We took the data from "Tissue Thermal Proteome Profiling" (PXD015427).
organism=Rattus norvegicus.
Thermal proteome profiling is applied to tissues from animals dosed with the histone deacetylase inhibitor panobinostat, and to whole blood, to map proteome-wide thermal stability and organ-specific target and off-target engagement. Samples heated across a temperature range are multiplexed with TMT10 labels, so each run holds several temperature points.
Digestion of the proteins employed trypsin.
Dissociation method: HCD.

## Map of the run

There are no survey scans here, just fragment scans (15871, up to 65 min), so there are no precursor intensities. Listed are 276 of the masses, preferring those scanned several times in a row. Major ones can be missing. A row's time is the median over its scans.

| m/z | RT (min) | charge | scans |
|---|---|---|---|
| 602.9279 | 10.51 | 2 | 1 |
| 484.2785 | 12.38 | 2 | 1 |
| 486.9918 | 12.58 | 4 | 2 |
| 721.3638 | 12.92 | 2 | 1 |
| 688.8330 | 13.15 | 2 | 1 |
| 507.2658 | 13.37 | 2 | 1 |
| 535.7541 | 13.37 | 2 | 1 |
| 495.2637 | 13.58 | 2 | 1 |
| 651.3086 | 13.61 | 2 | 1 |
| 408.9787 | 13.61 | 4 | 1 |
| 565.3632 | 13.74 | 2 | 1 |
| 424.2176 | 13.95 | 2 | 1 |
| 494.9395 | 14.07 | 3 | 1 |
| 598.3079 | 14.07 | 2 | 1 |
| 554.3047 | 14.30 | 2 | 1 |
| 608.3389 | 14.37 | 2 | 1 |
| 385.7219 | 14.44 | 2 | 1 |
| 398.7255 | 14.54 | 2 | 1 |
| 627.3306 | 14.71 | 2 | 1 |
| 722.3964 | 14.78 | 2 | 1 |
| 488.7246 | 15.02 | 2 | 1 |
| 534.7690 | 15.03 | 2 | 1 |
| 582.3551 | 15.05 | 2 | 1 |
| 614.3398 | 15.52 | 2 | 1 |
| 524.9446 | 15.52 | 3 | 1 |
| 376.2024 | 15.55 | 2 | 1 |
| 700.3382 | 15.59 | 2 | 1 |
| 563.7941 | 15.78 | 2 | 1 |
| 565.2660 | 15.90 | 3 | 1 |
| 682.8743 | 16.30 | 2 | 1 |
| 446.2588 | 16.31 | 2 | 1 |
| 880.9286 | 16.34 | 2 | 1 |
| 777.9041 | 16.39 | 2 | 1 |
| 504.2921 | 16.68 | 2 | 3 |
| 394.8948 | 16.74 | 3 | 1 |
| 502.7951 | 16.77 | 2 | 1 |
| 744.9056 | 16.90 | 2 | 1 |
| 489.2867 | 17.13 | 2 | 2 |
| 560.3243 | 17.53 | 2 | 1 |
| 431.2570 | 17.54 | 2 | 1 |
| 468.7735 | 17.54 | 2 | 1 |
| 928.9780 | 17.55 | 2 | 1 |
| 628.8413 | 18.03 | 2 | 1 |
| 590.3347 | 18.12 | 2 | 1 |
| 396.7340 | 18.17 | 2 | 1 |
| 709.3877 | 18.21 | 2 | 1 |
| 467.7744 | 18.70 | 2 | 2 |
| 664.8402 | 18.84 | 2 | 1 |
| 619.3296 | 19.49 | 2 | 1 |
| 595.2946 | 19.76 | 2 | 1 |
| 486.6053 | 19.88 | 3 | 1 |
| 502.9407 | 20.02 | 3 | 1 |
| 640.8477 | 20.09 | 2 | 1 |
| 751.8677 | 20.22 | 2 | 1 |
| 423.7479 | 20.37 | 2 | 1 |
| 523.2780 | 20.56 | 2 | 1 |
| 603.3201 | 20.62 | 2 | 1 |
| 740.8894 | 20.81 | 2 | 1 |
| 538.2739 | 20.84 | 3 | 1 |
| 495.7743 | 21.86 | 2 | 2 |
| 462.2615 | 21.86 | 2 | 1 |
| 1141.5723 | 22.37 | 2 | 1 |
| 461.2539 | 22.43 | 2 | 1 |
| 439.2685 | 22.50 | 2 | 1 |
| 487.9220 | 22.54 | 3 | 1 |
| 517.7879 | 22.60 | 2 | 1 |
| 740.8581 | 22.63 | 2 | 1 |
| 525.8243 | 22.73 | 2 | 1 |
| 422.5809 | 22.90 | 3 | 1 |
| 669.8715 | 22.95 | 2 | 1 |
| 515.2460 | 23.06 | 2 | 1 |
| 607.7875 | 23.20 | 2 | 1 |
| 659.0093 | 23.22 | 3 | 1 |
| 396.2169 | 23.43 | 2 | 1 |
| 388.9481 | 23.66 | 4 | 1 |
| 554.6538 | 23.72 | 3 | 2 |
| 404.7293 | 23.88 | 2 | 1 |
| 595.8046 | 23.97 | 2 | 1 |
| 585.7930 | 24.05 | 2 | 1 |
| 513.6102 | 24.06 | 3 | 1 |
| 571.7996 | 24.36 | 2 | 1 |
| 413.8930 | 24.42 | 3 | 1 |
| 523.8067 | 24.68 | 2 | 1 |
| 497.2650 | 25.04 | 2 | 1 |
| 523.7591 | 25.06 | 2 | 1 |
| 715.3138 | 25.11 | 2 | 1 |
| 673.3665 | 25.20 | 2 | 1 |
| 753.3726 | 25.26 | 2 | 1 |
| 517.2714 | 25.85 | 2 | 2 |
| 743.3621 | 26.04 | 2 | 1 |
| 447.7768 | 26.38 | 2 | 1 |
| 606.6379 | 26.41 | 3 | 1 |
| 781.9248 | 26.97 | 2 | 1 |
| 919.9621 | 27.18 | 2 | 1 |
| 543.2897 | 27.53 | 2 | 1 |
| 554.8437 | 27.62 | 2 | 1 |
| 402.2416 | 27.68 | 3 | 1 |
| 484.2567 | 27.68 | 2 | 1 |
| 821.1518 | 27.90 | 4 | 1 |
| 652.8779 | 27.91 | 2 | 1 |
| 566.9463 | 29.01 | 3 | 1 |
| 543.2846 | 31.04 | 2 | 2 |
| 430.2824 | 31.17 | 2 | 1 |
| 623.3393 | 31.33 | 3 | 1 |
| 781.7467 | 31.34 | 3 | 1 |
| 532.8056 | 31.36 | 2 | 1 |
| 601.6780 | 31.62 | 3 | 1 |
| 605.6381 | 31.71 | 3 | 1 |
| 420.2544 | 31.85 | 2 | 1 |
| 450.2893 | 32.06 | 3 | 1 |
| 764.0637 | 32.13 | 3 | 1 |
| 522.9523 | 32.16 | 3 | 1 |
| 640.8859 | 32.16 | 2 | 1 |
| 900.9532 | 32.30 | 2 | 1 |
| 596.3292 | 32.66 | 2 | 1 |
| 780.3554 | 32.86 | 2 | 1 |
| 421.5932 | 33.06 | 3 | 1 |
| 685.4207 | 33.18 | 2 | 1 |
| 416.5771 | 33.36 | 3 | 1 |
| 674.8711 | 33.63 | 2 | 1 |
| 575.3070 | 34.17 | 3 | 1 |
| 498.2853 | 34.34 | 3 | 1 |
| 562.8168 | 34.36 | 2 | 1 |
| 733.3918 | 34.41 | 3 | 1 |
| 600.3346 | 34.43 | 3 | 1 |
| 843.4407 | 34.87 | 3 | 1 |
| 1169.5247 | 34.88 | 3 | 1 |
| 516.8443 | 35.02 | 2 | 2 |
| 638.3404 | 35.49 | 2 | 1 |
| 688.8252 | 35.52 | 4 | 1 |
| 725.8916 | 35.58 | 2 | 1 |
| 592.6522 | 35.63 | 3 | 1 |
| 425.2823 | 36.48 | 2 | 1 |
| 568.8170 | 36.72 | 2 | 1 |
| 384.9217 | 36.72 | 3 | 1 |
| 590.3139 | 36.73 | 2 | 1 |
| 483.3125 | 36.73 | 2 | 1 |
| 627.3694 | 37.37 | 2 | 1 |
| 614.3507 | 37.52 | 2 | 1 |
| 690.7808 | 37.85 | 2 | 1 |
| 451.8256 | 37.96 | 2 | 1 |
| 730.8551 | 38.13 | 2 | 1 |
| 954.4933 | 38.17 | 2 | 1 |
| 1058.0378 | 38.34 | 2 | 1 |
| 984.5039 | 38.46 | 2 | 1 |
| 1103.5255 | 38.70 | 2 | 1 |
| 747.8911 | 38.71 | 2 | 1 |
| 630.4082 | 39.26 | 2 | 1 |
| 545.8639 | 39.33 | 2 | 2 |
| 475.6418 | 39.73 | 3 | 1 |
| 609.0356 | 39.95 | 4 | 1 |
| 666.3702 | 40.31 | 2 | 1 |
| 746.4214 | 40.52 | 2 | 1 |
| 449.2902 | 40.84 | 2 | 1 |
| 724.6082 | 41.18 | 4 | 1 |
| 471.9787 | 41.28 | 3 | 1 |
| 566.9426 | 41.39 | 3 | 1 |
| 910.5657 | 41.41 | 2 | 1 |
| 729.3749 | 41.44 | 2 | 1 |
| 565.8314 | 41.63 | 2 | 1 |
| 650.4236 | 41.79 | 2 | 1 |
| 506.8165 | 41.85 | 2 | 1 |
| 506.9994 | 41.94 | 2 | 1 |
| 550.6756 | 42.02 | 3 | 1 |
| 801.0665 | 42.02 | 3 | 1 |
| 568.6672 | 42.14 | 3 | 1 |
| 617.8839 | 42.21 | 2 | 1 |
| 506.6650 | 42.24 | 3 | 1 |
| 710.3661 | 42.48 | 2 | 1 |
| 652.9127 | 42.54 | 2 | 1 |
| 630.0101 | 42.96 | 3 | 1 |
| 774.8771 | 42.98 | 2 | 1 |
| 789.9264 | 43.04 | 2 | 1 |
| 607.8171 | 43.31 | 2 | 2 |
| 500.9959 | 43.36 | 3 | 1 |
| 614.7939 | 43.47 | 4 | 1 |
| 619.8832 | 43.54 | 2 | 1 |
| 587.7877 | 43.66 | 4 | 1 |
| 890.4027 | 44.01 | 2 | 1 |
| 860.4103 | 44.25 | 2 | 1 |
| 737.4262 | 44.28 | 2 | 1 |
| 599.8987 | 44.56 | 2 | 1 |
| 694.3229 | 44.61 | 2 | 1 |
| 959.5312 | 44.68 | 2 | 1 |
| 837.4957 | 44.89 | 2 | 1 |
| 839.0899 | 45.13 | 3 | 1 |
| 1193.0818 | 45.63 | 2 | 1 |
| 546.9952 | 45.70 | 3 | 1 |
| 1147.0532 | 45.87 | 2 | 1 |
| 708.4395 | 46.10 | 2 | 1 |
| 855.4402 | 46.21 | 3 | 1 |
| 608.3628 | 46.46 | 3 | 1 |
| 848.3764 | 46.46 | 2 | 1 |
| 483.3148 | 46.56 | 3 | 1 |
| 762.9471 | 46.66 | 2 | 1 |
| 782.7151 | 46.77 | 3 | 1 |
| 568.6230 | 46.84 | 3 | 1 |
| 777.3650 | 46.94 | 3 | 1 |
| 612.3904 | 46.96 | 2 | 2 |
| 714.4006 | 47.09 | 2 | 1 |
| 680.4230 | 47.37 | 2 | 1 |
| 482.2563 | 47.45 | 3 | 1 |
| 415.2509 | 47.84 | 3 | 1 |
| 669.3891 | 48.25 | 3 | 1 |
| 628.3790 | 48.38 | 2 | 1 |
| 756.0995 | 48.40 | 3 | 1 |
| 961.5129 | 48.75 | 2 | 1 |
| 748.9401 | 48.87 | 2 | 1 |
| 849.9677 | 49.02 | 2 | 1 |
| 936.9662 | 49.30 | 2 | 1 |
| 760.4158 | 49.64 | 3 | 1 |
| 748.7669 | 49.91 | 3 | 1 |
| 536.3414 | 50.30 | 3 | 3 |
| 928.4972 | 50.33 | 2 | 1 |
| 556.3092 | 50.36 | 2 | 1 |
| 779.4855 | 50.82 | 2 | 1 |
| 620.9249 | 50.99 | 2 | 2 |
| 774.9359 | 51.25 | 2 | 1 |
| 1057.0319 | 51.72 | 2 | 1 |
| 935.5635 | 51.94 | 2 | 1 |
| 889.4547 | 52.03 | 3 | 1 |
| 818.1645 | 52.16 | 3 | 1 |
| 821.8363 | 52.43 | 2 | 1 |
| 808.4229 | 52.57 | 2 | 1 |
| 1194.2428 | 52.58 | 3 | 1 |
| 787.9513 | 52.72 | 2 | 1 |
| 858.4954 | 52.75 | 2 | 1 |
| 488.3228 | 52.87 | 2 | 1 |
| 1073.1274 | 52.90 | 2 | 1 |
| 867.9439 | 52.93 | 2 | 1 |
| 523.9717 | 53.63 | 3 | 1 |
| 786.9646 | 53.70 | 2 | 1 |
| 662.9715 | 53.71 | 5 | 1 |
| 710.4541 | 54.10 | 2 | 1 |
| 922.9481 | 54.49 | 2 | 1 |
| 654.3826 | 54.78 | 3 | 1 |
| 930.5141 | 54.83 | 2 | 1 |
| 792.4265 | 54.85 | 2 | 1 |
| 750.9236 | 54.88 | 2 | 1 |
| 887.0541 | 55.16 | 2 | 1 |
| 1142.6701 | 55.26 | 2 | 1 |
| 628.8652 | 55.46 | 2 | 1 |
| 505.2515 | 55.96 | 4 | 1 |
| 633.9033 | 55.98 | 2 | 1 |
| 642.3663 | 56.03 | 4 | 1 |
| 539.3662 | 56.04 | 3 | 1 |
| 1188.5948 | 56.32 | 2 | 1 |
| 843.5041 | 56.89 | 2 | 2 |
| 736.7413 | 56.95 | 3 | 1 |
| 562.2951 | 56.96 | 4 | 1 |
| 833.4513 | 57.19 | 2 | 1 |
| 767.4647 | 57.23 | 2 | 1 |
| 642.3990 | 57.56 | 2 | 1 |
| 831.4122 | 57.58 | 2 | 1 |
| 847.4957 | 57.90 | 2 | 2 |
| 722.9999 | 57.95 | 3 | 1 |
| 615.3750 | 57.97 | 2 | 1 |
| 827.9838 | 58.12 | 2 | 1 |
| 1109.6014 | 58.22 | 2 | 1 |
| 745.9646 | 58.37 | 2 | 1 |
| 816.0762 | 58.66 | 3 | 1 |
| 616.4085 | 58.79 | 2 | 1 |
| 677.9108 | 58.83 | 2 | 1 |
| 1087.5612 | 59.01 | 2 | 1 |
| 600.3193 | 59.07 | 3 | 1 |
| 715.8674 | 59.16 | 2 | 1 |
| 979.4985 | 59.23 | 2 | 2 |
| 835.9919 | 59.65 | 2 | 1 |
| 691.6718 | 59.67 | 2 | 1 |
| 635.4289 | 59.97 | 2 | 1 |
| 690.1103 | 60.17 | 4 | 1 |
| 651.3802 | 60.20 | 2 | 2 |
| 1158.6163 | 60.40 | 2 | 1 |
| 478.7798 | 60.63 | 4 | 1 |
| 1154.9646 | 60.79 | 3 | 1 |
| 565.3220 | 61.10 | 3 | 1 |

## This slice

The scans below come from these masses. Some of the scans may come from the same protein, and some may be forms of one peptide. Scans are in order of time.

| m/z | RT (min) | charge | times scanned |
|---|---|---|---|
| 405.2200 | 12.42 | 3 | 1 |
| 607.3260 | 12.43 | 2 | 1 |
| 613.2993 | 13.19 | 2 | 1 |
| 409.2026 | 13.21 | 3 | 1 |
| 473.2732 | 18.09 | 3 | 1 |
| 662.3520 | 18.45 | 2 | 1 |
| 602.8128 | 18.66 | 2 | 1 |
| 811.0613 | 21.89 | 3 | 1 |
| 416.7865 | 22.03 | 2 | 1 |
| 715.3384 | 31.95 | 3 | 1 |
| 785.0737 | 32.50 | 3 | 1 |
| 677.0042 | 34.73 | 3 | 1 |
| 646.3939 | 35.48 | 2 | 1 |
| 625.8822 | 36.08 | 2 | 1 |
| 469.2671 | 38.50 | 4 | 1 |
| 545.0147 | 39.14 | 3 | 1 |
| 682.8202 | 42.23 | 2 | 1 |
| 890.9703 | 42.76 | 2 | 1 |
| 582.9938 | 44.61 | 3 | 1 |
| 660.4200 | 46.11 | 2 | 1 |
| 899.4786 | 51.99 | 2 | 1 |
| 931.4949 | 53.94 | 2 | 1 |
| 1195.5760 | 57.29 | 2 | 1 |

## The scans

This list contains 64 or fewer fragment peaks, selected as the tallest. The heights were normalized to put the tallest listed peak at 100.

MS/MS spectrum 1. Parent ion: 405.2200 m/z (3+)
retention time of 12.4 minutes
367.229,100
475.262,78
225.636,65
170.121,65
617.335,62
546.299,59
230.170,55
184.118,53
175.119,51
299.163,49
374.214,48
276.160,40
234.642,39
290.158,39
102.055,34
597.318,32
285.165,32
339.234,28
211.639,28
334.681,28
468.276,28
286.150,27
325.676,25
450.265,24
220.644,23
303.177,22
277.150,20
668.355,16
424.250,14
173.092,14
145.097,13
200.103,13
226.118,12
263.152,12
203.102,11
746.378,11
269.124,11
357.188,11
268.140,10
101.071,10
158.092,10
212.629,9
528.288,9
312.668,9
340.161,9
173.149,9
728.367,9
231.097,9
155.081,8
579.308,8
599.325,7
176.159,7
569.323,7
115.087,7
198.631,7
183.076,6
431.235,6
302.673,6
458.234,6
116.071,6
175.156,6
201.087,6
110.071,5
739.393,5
Annotated peaks: Q immonium at 101.071, E immonium at 102.055, H immonium at 110.071, int. AT-28 at 145.097, int. AT-18 at 155.081, y1-17 at 158.092, int. AT at 173.092, y1 at 175.119, int. EA-18 at 183.076, b1(2+) at 184.118, int. AQ at 200.103, int. EA at 201.087, int. TE-28 at 203.102, b2-18(2+) at 225.636, tag ion at 230.170, int. TE at 231.097, b2(2+) at 234.642, y2-18 at 285.165, y2-17 at 286.150, b3-18(2+) at 290.158, b3(2+) at 299.163, y2 at 303.177, b4-18(2+) at 325.676, b4(2+) at 334.681, a1 at 339.234, y3-17 at 357.188, b1 at 367.229, y3 at 374.214, b2-18 at 450.265, y4-17 at 458.234, b2 at 468.276, y4 at 475.262, y5-18 at 528.288, y5 at 546.299, a3 at 569.323, b3-18 at 579.308, b3 at 597.318, y6-18 at 599.325, y6 at 617.335, b4 at 668.355, y7-18 at 728.367, b5 at 739.393, y7 at 746.378
Best hit: [TMT6plex]-HTEAATAQR
Match probability: 0.99
Protein: Heterogeneous nuclear ribonucleoprotein D0 (Hnrnpd, Q9JJ54)

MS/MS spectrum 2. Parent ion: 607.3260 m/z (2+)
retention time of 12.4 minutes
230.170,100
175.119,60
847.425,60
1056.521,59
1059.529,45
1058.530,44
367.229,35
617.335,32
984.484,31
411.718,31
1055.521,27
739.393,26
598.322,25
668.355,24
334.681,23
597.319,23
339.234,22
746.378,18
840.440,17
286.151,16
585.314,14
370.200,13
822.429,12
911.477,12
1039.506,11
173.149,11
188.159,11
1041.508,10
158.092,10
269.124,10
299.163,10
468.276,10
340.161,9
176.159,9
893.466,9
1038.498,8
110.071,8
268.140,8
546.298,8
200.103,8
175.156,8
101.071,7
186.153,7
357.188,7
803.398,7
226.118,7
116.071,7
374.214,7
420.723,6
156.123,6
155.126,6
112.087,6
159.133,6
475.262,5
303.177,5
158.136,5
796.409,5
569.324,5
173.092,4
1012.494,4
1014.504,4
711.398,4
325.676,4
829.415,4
The same neutral mass as scan 1, in a different charge state and at about the same time. The peaks in common include scan 1's b5, y1, y2, y3, y4, y5, y6 and y7.
Annotated peaks: Q immonium at 101.071, H immonium at 110.071, R-17 immonium at 112.087, y1-17 at 158.092, int. AT at 173.092, y1 at 175.119, int. AQ at 200.103, tag ion at 230.170, y2-17 at 286.151, y2 at 303.177, b4-18(2+) at 325.676, b4(2+) at 334.681, a1 at 339.234, y3-17 at 357.188, b1 at 367.229, b5(2+) at 370.200, y3 at 374.214, b6-18(2+) at 411.718, b6(2+) at 420.723, b2 at 468.276, y4 at 475.262, y5 at 546.298, a3 at 569.324, b3 at 597.319, prec-18(2+) at 598.322, y6 at 617.335, b4 at 668.355, a5 at 711.398, b5 at 739.393, y7 at 746.378, b6-18 at 822.429, y8-18 at 829.415, b6 at 840.440, y8 at 847.425, b7-18 at 893.466, b7 at 911.477
Best hit: [TMT6plex]-HTEAATAQR
Match probability: 0.99
Protein: Heterogeneous nuclear ribonucleoprotein D0 (Hnrnpd, Q9JJ54)

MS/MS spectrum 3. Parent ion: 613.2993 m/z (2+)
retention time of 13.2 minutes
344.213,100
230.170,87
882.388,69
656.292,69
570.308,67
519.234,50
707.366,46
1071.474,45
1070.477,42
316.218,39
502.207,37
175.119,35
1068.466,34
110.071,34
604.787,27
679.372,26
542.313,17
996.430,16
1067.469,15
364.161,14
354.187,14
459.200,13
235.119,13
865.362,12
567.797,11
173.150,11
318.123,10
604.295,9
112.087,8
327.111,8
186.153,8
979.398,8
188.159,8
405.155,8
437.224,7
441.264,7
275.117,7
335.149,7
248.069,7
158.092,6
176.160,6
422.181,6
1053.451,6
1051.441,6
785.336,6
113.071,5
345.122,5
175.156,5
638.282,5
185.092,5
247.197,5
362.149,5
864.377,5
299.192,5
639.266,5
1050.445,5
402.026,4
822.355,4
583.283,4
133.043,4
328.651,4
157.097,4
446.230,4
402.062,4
Annotated peaks: H immonium at 110.071, R-17 immonium at 112.087, C(cam) immonium at 133.043, int. PS-28 at 157.097, y1-17 at 158.092, y1 at 175.119, int. PS at 185.092, tag ion at 230.170, int. HP at 235.119, int. SC[Carbamidomethyl] at 248.069, a1 at 316.218, y2-17 at 318.123, int. PSC[Carbamidomethyl]-18 at 327.111, y5(2+) at 328.651, y2 at 335.149, b1 at 344.213, int. PSC[Carbamidomethyl] at 345.122, b4(2+) at 354.187, int. PEH at 364.161, y3-17 at 405.155, y3 at 422.181, b6-18(2+) at 437.224, b2 at 441.264, b6(2+) at 446.230, y4-17 at 502.207, y4 at 519.234, a3 at 542.313, b3 at 570.308, prec-18(2+) at 604.295, prec-17(2+) at 604.787, y5-18 at 638.282, y5-17 at 639.266, y5 at 656.292, a4 at 679.372, b4 at 707.366, y6 at 785.336, y7-18 at 864.377, y7-17 at 865.362, y7 at 882.388
Best hit: [TMT6plex]-NPEHPSC[Carbamidomethyl]R
Match probability: 0.99
Protein: ADP-ribosyl cyclase/cyclic ADP-ribose hydrolase 1 (Cd38, Q64244)

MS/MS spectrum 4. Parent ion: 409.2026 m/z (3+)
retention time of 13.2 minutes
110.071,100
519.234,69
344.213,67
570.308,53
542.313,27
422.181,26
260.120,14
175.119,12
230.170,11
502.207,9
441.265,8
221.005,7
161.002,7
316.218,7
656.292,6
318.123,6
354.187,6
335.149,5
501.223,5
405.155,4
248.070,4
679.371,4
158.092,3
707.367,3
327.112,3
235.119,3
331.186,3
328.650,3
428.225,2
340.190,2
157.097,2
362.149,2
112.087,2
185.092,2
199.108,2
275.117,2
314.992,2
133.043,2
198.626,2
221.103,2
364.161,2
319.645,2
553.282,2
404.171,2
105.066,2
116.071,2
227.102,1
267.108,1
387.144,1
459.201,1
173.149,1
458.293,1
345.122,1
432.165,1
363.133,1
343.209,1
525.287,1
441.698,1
Same neutral mass as scan 3, in a different charge state and at about the same time. Shared peaks include that scan's b4, b4(2+), y1, y2, y3, y4, y5 and y5(2+).
Annotated peaks: H immonium at 110.071, R-17 immonium at 112.087, C(cam) immonium at 133.043, int. PS-28 at 157.097, y1-17 at 158.092, y1 at 175.119, int. PS at 185.092, int. PE-28 at 199.108, int. PE at 227.102, tag ion at 230.170, int. HP at 235.119, int. SC[Carbamidomethyl] at 248.070, y4(2+) at 260.120, int. EH at 267.108, a1 at 316.218, y2-17 at 318.123, y5-18(2+) at 319.645, int. PSC[Carbamidomethyl]-18 at 327.112, y5(2+) at 328.650, y2 at 335.149, b1 at 344.213, int. PSC[Carbamidomethyl] at 345.122, b4(2+) at 354.187, int. PEH at 364.161, y3-18 at 404.171, y3-17 at 405.155, y3 at 422.181, b2 at 441.265, y7(2+) at 441.698, y4-18 at 501.223, y4-17 at 502.207, y4 at 519.234, a3 at 542.313, b3-17 at 553.282, b3 at 570.308, y5 at 656.292, a4 at 679.371, b4 at 707.367
Best hit: [TMT6plex]-NPEHPSC[Carbamidomethyl]R
Match probability: 0.99
Protein: ADP-ribosyl cyclase/cyclic ADP-ribose hydrolase 1 (Cd38, Q64244)

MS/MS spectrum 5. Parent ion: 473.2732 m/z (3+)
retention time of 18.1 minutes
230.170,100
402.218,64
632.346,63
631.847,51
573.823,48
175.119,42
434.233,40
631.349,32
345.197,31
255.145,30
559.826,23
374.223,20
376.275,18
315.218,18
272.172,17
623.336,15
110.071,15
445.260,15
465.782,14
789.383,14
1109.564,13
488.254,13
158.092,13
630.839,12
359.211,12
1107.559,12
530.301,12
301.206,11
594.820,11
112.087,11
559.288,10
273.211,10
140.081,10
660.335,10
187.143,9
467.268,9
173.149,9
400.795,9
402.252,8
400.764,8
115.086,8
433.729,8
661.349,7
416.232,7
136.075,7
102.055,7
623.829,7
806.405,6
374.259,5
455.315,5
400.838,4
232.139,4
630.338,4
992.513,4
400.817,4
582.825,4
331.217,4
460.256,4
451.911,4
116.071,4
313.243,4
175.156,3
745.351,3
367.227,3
Annotated peaks: E immonium at 102.055, R-17 immonium at 112.087, y1-17 at 158.092, y1 at 175.119, tag ion at 230.170, y2-17 at 255.145, y2 at 272.172, y3(2+) at 315.218, a1 at 331.217, b1 at 359.211, a2 at 460.256, y6(2+) at 465.782, prec-18(3+) at 467.268, b2 at 488.254, y7(2+) at 530.301, b3 at 559.288, b6(2+) at 573.823, a4 at 632.346, b4 at 660.335, b5 at 789.383
Best hit: [TMT6plex]-EEATEK[TMT6plex]PR
Match probability: 0.99
Protein: Cell cycle progression 1 (Ccpg1, A0A8I5ZKK0)

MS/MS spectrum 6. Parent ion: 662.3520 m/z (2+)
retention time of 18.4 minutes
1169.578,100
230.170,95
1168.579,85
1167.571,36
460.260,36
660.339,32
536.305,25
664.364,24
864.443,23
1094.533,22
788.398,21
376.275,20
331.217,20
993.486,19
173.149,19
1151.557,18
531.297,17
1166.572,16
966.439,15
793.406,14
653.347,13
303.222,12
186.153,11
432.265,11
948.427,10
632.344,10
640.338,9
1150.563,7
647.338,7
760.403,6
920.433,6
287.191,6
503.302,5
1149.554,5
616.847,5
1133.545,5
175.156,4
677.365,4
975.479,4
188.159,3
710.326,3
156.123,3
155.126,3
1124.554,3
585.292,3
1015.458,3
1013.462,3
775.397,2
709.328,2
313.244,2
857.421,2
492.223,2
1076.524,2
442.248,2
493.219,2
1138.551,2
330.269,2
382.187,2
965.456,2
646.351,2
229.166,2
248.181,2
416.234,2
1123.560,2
Annotated peaks: tag ion at 230.170, a1 at 303.222, b1 at 331.217, y1 at 376.275, a2 at 432.265, b2-18 at 442.248, b2 at 460.260, a3 at 503.302, b3 at 531.297, y2 at 536.305, a4 at 632.344, y3-18 at 646.351, y3-17 at 647.338, prec-18(2+) at 653.347, b4 at 660.339, y3 at 664.364, a5 at 760.403, y4-18 at 775.397, b5 at 788.398, y4 at 793.406, y5 at 864.443, a6 at 920.433, b6 at 948.427, y6-18 at 975.479, y6 at 993.486
Best hit: [TMT6plex]-TEAEQC[Carbamidomethyl]K[TMT6plex]
Match probability: 0.99
Protein: U5 small nuclear ribonucleoprotein 200 kDa helicase (Snrnp200, F1LNJ2)

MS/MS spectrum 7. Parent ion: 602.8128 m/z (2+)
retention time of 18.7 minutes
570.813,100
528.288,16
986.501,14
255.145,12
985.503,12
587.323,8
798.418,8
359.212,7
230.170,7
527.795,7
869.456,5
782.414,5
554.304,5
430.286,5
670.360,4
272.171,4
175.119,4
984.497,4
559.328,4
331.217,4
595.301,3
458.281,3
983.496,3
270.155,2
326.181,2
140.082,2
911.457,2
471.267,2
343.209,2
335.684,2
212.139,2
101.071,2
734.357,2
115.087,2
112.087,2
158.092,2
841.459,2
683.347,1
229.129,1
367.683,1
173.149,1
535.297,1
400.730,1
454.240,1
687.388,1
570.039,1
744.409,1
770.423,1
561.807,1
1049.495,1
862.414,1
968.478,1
Annotated peaks: Q immonium at 101.071, R-17 immonium at 112.087, y1-17 at 158.092, y1 at 175.119, tag ion at 230.170, y2-17 at 255.145, y2 at 272.171, y3-17 at 326.181, a1 at 331.217, y3 at 343.209, b1 at 359.212, a2 at 430.286, y4-17 at 454.240, b2 at 458.281, y4 at 471.267, y5-64 at 554.304, a3 at 559.328, prec-64(2+) at 570.813, b3 at 587.323, b4-64 at 670.360, y6-64 at 683.347, b4 at 734.357, y7-64 at 782.414, b5-64 at 798.418, b5 at 862.414, b6-64 at 869.456
Best hit: [TMT6plex]-EVEM[Oxidation]QAPR
Match probability: 0.99
Protein: HSPB1-associated protein 1 (Hspbap1, Q5BKC6)

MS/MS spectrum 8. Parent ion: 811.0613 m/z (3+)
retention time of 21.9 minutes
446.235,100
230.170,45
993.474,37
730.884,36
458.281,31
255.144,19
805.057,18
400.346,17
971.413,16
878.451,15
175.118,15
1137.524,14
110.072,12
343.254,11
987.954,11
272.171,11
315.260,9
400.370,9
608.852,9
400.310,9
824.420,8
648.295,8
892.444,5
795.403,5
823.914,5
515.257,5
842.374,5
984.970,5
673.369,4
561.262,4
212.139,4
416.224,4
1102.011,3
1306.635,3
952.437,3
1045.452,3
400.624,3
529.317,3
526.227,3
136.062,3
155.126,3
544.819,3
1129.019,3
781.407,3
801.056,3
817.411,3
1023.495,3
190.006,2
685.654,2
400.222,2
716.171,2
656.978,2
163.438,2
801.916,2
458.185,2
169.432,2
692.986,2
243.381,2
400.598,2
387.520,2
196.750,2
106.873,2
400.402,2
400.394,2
Annotated peaks: H immonium at 110.072, y1 at 175.118, tag ion at 230.170, y2-17 at 255.144, y2 at 272.171, a1 at 315.260, b1 at 343.254, y4 at 446.235, b2 at 458.281, b3 at 529.317, y5 at 561.262, b7(2+) at 608.852, y6 at 648.295, b8(2+) at 673.369, b9(2+) at 730.884, b10(2+) at 795.403, prec-18(3+) at 805.057, b11(2+) at 823.914, b11(2+) M+1 at 824.420, y8 at 842.374, b12(2+) at 892.444, y9 at 971.413, b14-17(2+) at 984.970, b14(2+) at 993.474
Best hit: [TMT6plex]-IDASK[TMT6plex]NEEDEGHSN[Deamidated]SSPR
Match probability: 0.99
Protein: Heterogeneous nuclear ribonucleoprotein D0 (Hnrnpd, Q9JJ54)

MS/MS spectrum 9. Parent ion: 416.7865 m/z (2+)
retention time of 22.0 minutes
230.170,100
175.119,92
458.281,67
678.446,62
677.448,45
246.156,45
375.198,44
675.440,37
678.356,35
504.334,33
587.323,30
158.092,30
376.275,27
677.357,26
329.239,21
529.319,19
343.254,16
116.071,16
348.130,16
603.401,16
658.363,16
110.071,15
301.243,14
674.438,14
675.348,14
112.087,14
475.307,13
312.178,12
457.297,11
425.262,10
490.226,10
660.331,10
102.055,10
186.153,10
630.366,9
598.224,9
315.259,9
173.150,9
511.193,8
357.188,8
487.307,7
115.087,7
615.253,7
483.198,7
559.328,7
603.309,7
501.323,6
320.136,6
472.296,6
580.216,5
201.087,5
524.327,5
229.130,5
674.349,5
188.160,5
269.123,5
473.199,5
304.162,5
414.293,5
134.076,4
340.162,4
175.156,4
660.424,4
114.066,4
Annotated peaks: nothing assigned
Best hit: no confident match

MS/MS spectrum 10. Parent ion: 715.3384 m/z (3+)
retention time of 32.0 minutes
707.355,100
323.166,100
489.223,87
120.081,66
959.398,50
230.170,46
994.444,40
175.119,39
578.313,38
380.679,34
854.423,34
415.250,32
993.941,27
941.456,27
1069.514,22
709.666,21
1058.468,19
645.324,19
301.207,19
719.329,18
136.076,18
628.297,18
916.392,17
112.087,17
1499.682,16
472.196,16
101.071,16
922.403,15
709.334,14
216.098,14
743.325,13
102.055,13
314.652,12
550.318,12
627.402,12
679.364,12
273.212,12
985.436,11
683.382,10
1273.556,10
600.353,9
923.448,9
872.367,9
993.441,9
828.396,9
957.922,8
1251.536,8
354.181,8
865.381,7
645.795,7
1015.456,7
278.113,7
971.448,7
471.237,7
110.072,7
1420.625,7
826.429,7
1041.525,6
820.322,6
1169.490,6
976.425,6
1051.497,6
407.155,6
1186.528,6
Annotated peaks: Q immonium at 101.071, E immonium at 102.055, R-17 immonium at 112.087, F immonium at 120.081, Y immonium at 136.076, y1 at 175.119, int. SQ at 216.098, tag ion at 230.170, a1 at 273.212, int. NY at 278.113, b1 at 301.207, y5-17(2+) at 314.652, y5(2+) at 323.166, y6(2+) at 380.679, int. NYE at 407.155, b2 at 415.250, y4-17 at 472.196, y4 at 489.223, a3 at 550.318, b3 at 578.313, y5-17 at 628.297, y5 at 645.324, y11(2+) at 645.795, a4 at 679.364, b4 at 707.355, prec-18(3+) at 709.334, prec-17(3+) at 709.666, y12(2+) at 719.329, y6-17 at 743.325, a5 at 826.429, b12(2+) at 828.396, b5 at 854.423, y14(2+) at 865.381, y7-17 at 872.367, y15(2+) at 922.403, b6-18 at 923.448, b6 at 941.456, y8-17 at 959.398, y8 at 976.425, a7 at 1041.525, b7-18 at 1051.497, y9-17 at 1058.468, b7 at 1069.514, y10-17 at 1186.528, y11-17 at 1273.556, y12-17 at 1420.625, b11 at 1499.682
Best hit: [TMT6plex]-ANYEFSQVSEDRPGC[Carbamidomethyl]R
Match probability: 0.99
Protein: ADP-ribosyl cyclase/cyclic ADP-ribose hydrolase 1 (Cd38, Q64244)

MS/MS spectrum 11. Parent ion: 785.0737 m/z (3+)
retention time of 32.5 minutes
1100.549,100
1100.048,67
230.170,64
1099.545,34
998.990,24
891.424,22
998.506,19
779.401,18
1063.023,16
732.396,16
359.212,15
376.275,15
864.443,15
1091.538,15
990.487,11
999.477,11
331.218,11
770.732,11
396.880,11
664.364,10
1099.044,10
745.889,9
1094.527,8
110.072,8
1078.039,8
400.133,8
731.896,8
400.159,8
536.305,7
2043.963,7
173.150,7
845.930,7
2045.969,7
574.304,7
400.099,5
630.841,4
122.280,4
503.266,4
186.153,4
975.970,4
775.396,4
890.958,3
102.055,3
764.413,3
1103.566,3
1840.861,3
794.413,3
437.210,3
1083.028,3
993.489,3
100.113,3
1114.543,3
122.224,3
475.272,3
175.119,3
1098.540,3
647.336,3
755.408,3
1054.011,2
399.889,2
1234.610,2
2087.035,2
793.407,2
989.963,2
Compared with scan 6, this peptide measures about 1029.51 Da heavier. The peaks in common include scan 6's y1, y2, y3, y4, y5 and y6.
Annotated peaks: E immonium at 102.055, tag ion at 230.170, a1 at 331.218, b1 at 359.212, y1 at 376.275, a3 at 475.272, b3 at 503.266, y2 at 536.305, b4 at 574.304, y3-17 at 647.336, y3 at 664.364, y10(2+) at 731.896, y4-18 at 775.396, prec-17(3+) at 779.401, y4 at 793.407, y5 at 864.443, b7 at 891.424, b8 at 990.487, y6 at 993.489, y7 at 1094.527
Best hit: [TMT6plex]-EGSASTEVLRTEAEQC[Carbamidomethyl]K[TMT6plex]
Match probability: 0.99
Protein: U5 small nuclear ribonucleoprotein 200 kDa helicase (Snrnp200, F1LNJ2)

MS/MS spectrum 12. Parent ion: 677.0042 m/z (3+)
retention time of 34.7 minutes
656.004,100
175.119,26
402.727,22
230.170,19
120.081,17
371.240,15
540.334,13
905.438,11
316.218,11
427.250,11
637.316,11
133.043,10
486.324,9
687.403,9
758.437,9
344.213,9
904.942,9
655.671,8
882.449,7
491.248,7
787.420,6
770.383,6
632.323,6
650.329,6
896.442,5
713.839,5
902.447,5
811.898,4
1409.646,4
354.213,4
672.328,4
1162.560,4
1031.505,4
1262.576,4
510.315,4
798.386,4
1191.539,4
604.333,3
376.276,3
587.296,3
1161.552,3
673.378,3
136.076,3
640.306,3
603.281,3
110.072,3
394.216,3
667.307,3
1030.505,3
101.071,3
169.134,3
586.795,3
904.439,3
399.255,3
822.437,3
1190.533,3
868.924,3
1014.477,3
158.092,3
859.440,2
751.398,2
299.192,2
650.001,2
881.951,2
Annotated peaks: Q immonium at 101.071, F immonium at 120.081, C(cam) immonium at 133.043, Y immonium at 136.076, y1-17 at 158.092, y1 at 175.119, tag ion at 230.170, a1 at 316.218, b1 at 344.213, y3-17 at 354.213, y3 at 371.240, y6-17(2+) at 394.216, y6(2+) at 402.727, b2-64 at 427.250, b2 at 491.248, y4-17 at 510.315, b3-64 at 540.334, b3 at 604.333, prec-64(3+) at 655.671, y5-17 at 673.378, b4-64 at 687.403, b4 at 751.398, b5-64 at 758.437, y6-17 at 787.420, b5 at 822.437, y7-17 at 902.447, y8-17 at 1030.505, b8-64 at 1161.552, b8-64 M+1 at 1162.560, y9-17 at 1190.533, y9-17 M+1 at 1191.539
Best hit: [TMT6plex]-NM[Oxidation]IFAC[Carbamidomethyl]QDNYRPVR
Match probability: 0.99
Protein: ADP-ribosyl cyclase/cyclic ADP-ribose hydrolase 1 (Cd38, Q64244)

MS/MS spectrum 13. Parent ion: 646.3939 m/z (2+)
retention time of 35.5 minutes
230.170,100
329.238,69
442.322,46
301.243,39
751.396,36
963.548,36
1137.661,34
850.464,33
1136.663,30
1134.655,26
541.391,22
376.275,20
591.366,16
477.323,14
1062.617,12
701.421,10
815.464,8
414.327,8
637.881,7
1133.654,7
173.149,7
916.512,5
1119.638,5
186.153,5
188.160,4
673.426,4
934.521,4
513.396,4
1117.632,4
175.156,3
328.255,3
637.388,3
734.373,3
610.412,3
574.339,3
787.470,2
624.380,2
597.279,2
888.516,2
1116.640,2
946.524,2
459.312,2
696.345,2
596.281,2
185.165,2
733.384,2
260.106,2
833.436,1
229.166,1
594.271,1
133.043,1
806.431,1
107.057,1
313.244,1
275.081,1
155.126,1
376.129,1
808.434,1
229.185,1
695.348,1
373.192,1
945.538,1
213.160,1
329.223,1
Annotated peaks: C(cam) immonium at 133.043, int. IV-28 at 185.165, int. IV at 213.160, tag ion at 230.170, int. VC[Carbamidomethyl] at 260.106, int. C[Carbamidomethyl]N at 275.081, a1 at 301.243, b1 at 329.238, int. IVC[Carbamidomethyl] at 373.192, int. C[Carbamidomethyl]NT at 376.129, y1 at 376.275, a2 at 414.327, b2 at 442.322, y2-18 at 459.312, y2 at 477.323, a3 at 513.396, b3 at 541.391, y3-17 at 574.339, y3 at 591.366, prec-18(2+) at 637.388, prec-17(2+) at 637.881, a4 at 673.426, b4 at 701.421, y4-18 at 733.384, y4-17 at 734.373, y4 at 751.396, a5 at 787.470, b5 at 815.464, y5-17 at 833.436, y5 at 850.464, a6 at 888.516, b6 at 916.512, y6-18 at 945.538, y6-17 at 946.524, y6 at 963.548
Best hit: [TMT6plex]-VIVC[Carbamidomethyl]NTK[TMT6plex]
Match probability: 0.99
Protein: Galectin-3 (Lgals3, P08699)

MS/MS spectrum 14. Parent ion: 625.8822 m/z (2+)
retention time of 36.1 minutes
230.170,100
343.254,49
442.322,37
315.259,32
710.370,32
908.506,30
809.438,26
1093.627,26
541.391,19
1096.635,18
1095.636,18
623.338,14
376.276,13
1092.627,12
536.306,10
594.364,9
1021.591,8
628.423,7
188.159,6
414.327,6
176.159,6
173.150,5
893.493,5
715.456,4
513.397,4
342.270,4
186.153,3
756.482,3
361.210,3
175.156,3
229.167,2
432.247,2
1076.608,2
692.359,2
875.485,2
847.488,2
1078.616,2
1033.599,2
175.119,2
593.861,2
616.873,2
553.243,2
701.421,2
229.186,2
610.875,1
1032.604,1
Annotated peaks: tag ion at 230.170, a1 at 315.259, b1 at 343.254, y1 at 376.276, a2 at 414.327, b2 at 442.322, a3 at 513.397, y2 at 536.306, b3 at 541.391, prec-18(2+) at 616.873, y3 at 623.338, b4 at 628.423, y4-18 at 692.359, y4 at 710.370, b5 at 715.456, y5 at 809.438, a6 at 847.488, b6 at 875.485, y6 at 908.506
Best hit: [TMT6plex]-IVVSSC[Carbamidomethyl]K[TMT6plex]
Match probability: 0.99
Protein: NEDD1 gamma-tubulin ring complex targeting factor (Nedd1, A0ABK0L1L0)

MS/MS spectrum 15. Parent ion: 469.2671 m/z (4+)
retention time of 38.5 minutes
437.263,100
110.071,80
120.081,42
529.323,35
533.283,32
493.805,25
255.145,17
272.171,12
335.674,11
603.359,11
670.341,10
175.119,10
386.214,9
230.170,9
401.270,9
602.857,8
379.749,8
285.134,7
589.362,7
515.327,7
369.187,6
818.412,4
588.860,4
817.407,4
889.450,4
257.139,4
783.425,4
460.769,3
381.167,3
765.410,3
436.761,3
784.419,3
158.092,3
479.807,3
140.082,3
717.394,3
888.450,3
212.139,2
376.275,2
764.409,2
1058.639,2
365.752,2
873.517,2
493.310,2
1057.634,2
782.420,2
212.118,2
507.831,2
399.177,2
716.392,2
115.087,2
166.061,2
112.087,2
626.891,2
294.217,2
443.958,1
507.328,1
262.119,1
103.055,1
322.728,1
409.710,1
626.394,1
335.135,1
Annotated peaks: H immonium at 110.071, R-17 immonium at 112.087, F immonium at 120.081, y1-17 at 158.092, y1 at 175.119, tag ion at 230.170, y2-17 at 255.145, int. FH-28 at 257.139, int. FN at 262.119, y2 at 272.171, int. FH at 285.134, b1(2+) at 294.217, b2(2+) at 322.728, y5(2+) at 335.674, y3-17 at 369.187, b3(2+) at 379.749, y3 at 386.214, int. HFN at 399.177, b4(2+) at 437.263, b5(2+) at 493.805, b6(2+) at 529.323, y4 at 533.283, b7(2+) at 602.857, b7(2+) M+1 at 603.359, y5 at 670.341, y6 at 817.407, b4 at 873.517, y7 at 888.450, b6 at 1057.634, b6 M+1 at 1058.639
Best hit: [TMT6plex]-K[TMT6plex]GNDIAFHFNPR
Match probability: 0.99
Protein: Galectin-3 (Lgals3, P08699)

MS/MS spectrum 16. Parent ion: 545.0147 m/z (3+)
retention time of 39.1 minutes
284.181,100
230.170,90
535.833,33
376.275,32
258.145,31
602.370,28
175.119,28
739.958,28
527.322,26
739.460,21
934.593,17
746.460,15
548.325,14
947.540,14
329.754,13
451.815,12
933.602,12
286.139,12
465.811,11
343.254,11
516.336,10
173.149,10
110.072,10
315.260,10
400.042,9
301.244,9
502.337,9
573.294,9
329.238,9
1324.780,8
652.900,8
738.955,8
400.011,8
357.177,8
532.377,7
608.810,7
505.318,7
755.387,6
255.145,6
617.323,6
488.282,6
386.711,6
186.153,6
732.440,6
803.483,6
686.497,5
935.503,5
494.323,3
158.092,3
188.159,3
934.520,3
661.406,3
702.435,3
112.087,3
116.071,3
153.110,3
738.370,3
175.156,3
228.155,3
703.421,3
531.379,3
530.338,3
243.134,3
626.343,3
Annotated peaks: tag ion at 230.170, a1 at 301.244, b1 at 329.238, y1 at 376.275, b4(2+) at 465.811, y2 at 505.318, b5(2+) at 516.336, y3 at 602.370, y7(2+) at 652.900, b2 at 686.497, y4 at 703.421, y6 at 947.540
Best hit: [TMT6plex]-VK[TMT6plex]PFTPEK[TMT6plex]
Match probability: 0.99
Protein: HSPB1-associated protein 1 (Hspbap1, Q5BKC6)

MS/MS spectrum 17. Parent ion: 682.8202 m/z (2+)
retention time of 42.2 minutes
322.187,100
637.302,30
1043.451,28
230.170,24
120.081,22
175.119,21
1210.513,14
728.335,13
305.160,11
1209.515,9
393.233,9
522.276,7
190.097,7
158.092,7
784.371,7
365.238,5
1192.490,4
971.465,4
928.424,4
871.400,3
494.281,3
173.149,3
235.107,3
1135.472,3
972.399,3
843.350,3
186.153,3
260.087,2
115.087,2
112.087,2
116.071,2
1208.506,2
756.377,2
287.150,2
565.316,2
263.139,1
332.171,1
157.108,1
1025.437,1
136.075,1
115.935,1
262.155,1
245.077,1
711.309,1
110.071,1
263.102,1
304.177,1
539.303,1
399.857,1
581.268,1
Annotated peaks: R-17 immonium at 112.087, F immonium at 120.081, Y immonium at 136.075, y1-18 at 157.108, y1-17 at 158.092, y1 at 175.119, tag ion at 230.170, int. FS at 235.107, int. ED at 245.077, int. SGD at 260.087, int. DF at 263.102, y2-18 at 304.177, y2-17 at 305.160, y2 at 322.187, a1 at 365.238, b1 at 393.233, a2 at 494.281, b2 at 522.276, y5 at 581.268, b3 at 637.302, y6-17 at 711.309, y6 at 728.335, a4 at 756.377, b4 at 784.371, b5 at 871.400, b6 at 928.424, y8 at 972.399, b7-18 at 1025.437, b7 at 1043.451
Best hit: [TMT6plex]-YEDFSGDFR
Match probability: 0.99
Protein: Dedicator of cytokinesis 11 (Dock11, A0A0G2JV16)

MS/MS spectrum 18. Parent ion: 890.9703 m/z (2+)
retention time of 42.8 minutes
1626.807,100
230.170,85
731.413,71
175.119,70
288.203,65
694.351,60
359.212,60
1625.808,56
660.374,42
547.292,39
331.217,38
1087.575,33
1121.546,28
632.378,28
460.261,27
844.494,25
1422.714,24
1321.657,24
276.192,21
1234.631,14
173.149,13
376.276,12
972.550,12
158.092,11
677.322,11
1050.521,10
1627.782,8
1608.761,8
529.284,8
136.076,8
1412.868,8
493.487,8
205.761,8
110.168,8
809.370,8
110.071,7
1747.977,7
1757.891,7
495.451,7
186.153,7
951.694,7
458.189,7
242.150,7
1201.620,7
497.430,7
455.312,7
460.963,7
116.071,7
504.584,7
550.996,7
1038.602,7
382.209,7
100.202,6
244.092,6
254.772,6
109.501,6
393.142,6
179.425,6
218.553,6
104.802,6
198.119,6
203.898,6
Annotated peaks: Y immonium at 136.076, y1-17 at 158.092, y1 at 175.119, tag ion at 230.170, int. LQ at 242.150, int. QD at 244.092, y2 at 288.203, a1 at 331.217, b1 at 359.212, b2 at 460.261, b3-18 at 529.284, b3 at 547.292, a4 at 632.378, b4 at 660.374, y5-17 at 677.322, y5 at 694.351, b5 at 731.413, y6 at 809.370, b6 at 844.494, b7 at 972.550, y8 at 1050.521, b8 at 1087.575, y9 at 1121.546, b9 at 1201.620, y10 at 1234.631, y11 at 1321.657, y12 at 1422.714
Best hit: [TMT6plex]-ETSIALQDNYEIR
Match probability: 0.99
Protein: Dedicator of cytokinesis 11 (Dock11, A0A0G2JV16)

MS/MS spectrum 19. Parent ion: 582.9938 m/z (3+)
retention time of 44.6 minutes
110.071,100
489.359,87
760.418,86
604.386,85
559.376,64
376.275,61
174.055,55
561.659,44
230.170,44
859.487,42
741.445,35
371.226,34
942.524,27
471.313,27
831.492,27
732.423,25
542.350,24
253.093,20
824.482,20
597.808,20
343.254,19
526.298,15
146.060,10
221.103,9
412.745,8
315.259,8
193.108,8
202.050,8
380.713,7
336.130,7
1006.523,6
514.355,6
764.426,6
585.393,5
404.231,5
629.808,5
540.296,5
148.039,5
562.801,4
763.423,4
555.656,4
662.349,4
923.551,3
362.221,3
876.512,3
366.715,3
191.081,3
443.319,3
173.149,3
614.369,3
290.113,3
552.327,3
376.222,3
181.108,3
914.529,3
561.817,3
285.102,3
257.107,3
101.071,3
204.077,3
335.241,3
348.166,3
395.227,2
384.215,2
Annotated peaks: Q immonium at 101.071, H immonium at 110.071, tag ion at 230.170, int. HD at 253.093, int. M[Oxidation]H-28 at 257.107, int. M[Oxidation]H at 285.102, int. AW[Dioxidation] at 290.113, a1 at 315.259, b1 at 343.254, y4-18(2+) at 362.221, y4(2+) at 371.226, y1 at 376.275, a2 at 443.319, b2 at 471.313, y2 at 489.359, a3 at 514.355, b3 at 542.350, prec-64(3+) at 561.659, y3 at 604.386, b8(2+) at 629.808, a4 at 732.423, y4 at 741.445, b4 at 760.418, y5-64 at 824.482, a5 at 831.492, b5 at 859.487, y6-64 at 923.551, b6-64 at 942.524, b6 at 1006.523
Best hit: [TMT6plex]-LQAW[Dioxidation]VM[Oxidation]HDIK[TMT6plex]
Match probability: 0.90
Protein: ADP-ribosyl cyclase/cyclic ADP-ribose hydrolase 1 (Cd38, Q64244)

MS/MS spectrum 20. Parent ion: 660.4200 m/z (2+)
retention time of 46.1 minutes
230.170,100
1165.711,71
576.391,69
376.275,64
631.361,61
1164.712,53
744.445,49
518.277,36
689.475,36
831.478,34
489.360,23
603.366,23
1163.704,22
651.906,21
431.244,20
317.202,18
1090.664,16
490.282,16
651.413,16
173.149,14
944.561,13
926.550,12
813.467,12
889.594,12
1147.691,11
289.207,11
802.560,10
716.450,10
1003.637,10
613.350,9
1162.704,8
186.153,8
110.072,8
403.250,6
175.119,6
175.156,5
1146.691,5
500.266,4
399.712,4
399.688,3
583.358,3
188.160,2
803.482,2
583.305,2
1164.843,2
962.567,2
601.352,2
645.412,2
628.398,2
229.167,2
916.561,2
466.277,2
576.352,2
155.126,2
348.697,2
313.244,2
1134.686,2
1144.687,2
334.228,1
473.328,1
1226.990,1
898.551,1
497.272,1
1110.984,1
Annotated peaks: tag ion at 230.170, a1 at 289.207, b1 at 317.202, y1 at 376.275, a2 at 403.250, b2 at 431.244, y2 at 489.360, a3 at 490.282, b3-18 at 500.266, b3 at 518.277, y3 at 576.391, a4 at 603.366, b4-18 at 613.350, b4 at 631.361, prec-18(2+) at 651.413, prec-17(2+) at 651.906, y4 at 689.475, a5 at 716.450, b5 at 744.445, y5 at 802.560, a6 at 803.482, b6-18 at 813.467, b6 at 831.478, y6 at 889.594, a7 at 916.561, b7-18 at 926.550, b7 at 944.561, y7 at 1003.637
Best hit: [TMT6plex]-SNSLISIK[TMT6plex]
Match probability: 0.99
Protein: U5 small nuclear ribonucleoprotein 200 kDa helicase (Snrnp200, F1LNJ2)

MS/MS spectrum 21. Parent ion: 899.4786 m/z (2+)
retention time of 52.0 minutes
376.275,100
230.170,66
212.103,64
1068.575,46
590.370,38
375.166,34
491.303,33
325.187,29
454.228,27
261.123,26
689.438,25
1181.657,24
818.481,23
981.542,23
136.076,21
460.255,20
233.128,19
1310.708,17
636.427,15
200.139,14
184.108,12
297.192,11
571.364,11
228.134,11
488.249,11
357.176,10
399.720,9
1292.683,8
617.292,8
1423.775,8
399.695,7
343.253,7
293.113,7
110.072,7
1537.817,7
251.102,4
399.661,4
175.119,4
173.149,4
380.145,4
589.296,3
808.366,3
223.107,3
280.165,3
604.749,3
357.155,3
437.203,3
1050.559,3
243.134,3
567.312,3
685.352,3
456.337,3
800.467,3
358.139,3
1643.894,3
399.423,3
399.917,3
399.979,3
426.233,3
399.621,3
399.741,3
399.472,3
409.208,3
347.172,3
Annotated peaks: Y immonium at 136.076, int. PN-28 at 184.108, int. NI-28 at 200.139, int. PN at 212.103, int. SY-28 at 223.107, int. NI at 228.134, tag ion at 230.170, a2 at 233.128, int. IE at 243.134, int. SY at 251.102, b2 at 261.123, int. YE at 293.113, int. PNI at 325.187, a3 at 347.172, b3-18 at 357.155, int. NIE at 357.176, b3-17 at 358.139, b3 at 375.166, y1 at 376.275, int. SYE at 380.145, int. PNIE at 454.228, a4 at 460.255, b4 at 488.249, y2 at 491.303, int. PNIEL at 567.312, a5 at 589.296, y3 at 590.370, b5 at 617.292, y4 at 689.438, y5-18 at 800.467, y5 at 818.481, y6 at 981.542, y7-18 at 1050.559, y7 at 1068.575, y8 at 1181.657, y9-18 at 1292.683, y9 at 1310.708, y10 at 1423.775, y11 at 1537.817
Best hit: YPNIELSYEVVDK[TMT6plex]
Match probability: 0.99
Protein: U5 small nuclear ribonucleoprotein 200 kDa helicase (Snrnp200, F1LNJ2)

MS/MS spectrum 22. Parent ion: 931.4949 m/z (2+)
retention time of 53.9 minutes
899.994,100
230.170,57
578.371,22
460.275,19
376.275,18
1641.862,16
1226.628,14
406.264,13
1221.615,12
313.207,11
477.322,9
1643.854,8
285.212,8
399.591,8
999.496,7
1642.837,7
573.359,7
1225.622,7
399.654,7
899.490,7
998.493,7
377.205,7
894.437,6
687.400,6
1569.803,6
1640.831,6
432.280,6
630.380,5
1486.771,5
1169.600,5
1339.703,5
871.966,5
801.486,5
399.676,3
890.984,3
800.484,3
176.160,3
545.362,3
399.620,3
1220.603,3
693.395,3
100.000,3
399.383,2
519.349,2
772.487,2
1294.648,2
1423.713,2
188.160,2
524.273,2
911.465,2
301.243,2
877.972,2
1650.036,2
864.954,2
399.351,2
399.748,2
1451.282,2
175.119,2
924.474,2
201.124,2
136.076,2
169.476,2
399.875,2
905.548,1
Annotated peaks: tag ion at 230.170, y1 at 376.275, b1 at 377.205, b2-64 at 460.275, y2 at 477.322, b2 at 524.273, b3-64 at 573.359, y3 at 578.371, b4-64 at 630.380, b5-64 at 687.400, y4 at 693.395, b6-64 at 800.484, y5-17 at 894.437, prec-64(2+) at 899.490, y5 at 911.465, y6 at 998.493, y6 M+1 at 999.496, y9 at 1225.622
Best hit: [TMT6plex]-M[Oxidation]FIGGLSW[Dioxidation]DTTK[TMT6plex]
Match probability: 0.90
Protein: Heterogeneous nuclear ribonucleoprotein D0 (Hnrnpd, Q9JJ54)

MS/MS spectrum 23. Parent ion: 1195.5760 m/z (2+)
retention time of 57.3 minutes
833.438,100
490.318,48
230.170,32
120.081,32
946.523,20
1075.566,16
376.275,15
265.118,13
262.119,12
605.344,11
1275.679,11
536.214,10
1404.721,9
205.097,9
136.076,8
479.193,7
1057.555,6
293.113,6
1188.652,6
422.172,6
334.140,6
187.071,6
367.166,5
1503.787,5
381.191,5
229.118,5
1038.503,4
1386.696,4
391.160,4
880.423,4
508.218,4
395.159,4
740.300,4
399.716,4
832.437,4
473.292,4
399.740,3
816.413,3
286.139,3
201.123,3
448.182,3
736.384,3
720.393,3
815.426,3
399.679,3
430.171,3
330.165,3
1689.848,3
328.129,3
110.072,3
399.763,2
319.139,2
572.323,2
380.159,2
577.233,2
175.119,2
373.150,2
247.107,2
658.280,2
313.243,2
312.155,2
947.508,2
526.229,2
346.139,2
Annotated peaks: F immonium at 120.081, Y immonium at 136.076, int. GE at 187.071, int. SI at 201.123, int. FG at 205.097, int. EV at 229.118, tag ion at 230.170, int. FGG at 262.119, a2 at 265.118, int. GEV at 286.139, b2 at 293.113, int. ESI-18 at 312.155, int. GGFG at 319.139, int. ESI at 330.165, int. FGE at 334.140, y1 at 376.275, int. GFGE at 391.160, b3-18 at 422.172, y2-17 at 473.292, b4-18 at 479.193, y2 at 490.318, b5-18 at 536.214, y3 at 605.344, y4 at 736.384, b7-18 at 740.300, y5-18 at 815.426, y5-17 at 816.413, y5 at 833.438, y6 at 946.523, y7-18 at 1057.555, y7 at 1075.566, y8 at 1188.652, y9 at 1275.679, y10 at 1404.721, y11 at 1503.787, y13 at 1689.848
Best hit: EYFGGFGEVESIELPMDNK[TMT6plex]
Match probability: 0.99
Protein: Heterogeneous nuclear ribonucleoprotein D0 (Hnrnpd, Q9JJ54)

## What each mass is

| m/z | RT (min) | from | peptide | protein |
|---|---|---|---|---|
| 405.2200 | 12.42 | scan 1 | [TMT6plex]-HTEAATAQR | Hnrnpd |
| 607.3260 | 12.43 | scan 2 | [TMT6plex]-HTEAATAQR | Hnrnpd |
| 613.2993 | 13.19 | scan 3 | [TMT6plex]-NPEHPSC[Carbamidomethyl]R | Cd38 |
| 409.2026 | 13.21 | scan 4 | [TMT6plex]-NPEHPSC[Carbamidomethyl]R | Cd38 |
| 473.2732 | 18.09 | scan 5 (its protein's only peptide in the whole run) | [TMT6plex]-EEATEK[TMT6plex]PR | Ccpg1 (rests on one peptide) |
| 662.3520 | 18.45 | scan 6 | [TMT6plex]-TEAEQC[Carbamidomethyl]K[TMT6plex] | Snrnp200 |
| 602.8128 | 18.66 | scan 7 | [TMT6plex]-EVEM[Oxidation]QAPR | Hspbap1 |
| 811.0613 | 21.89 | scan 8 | [TMT6plex]-IDASK[TMT6plex]NEEDEGHSN[Deamidated]SSPR | Hnrnpd |
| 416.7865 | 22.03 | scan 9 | unlabelled | - |
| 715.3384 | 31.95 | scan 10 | [TMT6plex]-ANYEFSQVSEDRPGC[Carbamidomethyl]R | Cd38 |
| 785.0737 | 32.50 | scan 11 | [TMT6plex]-EGSASTEVLRTEAEQC[Carbamidomethyl]K[TMT6plex] | Snrnp200 |
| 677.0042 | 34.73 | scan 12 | [TMT6plex]-NM[Oxidation]IFAC[Carbamidomethyl]QDNYRPVR | Cd38 |
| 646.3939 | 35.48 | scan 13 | [TMT6plex]-VIVC[Carbamidomethyl]NTK[TMT6plex] | Lgals3 |
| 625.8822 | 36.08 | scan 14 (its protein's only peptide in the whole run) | [TMT6plex]-IVVSSC[Carbamidomethyl]K[TMT6plex] | Nedd1 (rests on one peptide) |
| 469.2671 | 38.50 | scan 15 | [TMT6plex]-K[TMT6plex]GNDIAFHFNPR | Lgals3 |
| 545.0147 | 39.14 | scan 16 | [TMT6plex]-VK[TMT6plex]PFTPEK[TMT6plex] | Hspbap1 |
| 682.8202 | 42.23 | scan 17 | [TMT6plex]-YEDFSGDFR | Dock11 |
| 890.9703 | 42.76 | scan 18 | [TMT6plex]-ETSIALQDNYEIR | Dock11 |
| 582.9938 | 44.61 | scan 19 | [TMT6plex]-LQAW[Dioxidation]VM[Oxidation]HDIK[TMT6plex] | Cd38 |
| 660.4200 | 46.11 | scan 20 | [TMT6plex]-SNSLISIK[TMT6plex] | Snrnp200 |
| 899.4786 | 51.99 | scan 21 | YPNIELSYEVVDK[TMT6plex] | Snrnp200 |
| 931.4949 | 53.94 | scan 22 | [TMT6plex]-M[Oxidation]FIGGLSW[Dioxidation]DTTK[TMT6plex] | Hnrnpd |
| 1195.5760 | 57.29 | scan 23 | EYFGGFGEVESIELPMDNK[TMT6plex] | Hnrnpd |

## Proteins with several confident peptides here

- Scans 1, 2, 8, 22 and 23: 4 peptides of Heterogeneous nuclear ribonucleoprotein D0 (Hnrnpd, Q9JJ54). These scans cover residues 66-92, 97-108 and 198-216 of its 353 residues.
- Scans 3, 4, 10, 12 and 19: 4 peptides of ADP-ribosyl cyclase/cyclic ADP-ribose hydrolase 1 (Cd38, Q64244). These scans cover residues 2-17, 241-250, 273-286 and 293-300 of its 303 residues.
- Scans 6, 11, 20 and 21: 4 peptides of U5 small nuclear ribonucleoprotein 200 kDa helicase (Snrnp200, F1LNJ2). These scans cover residues 754-770, 2017-2029 and 2076-2083 of its 2139 residues.
- Scans 7 and 16: 2 peptides of HSPB1-associated protein 1 (Hspbap1, Q5BKC6). These scans cover residues 25-32 and 341-348 of its 479 residues.
- Scans 13 and 15: 2 peptides of Galectin-3 (Lgals3, P08699). These scans cover residues 163-174 and 182-188 of its 262 residues.
- Scans 17 and 18: 2 peptides of Dedicator of cytokinesis 11 (Dock11, A0A0G2JV16). These scans cover residues 119-127 and 1135-1147 of its 2086 residues.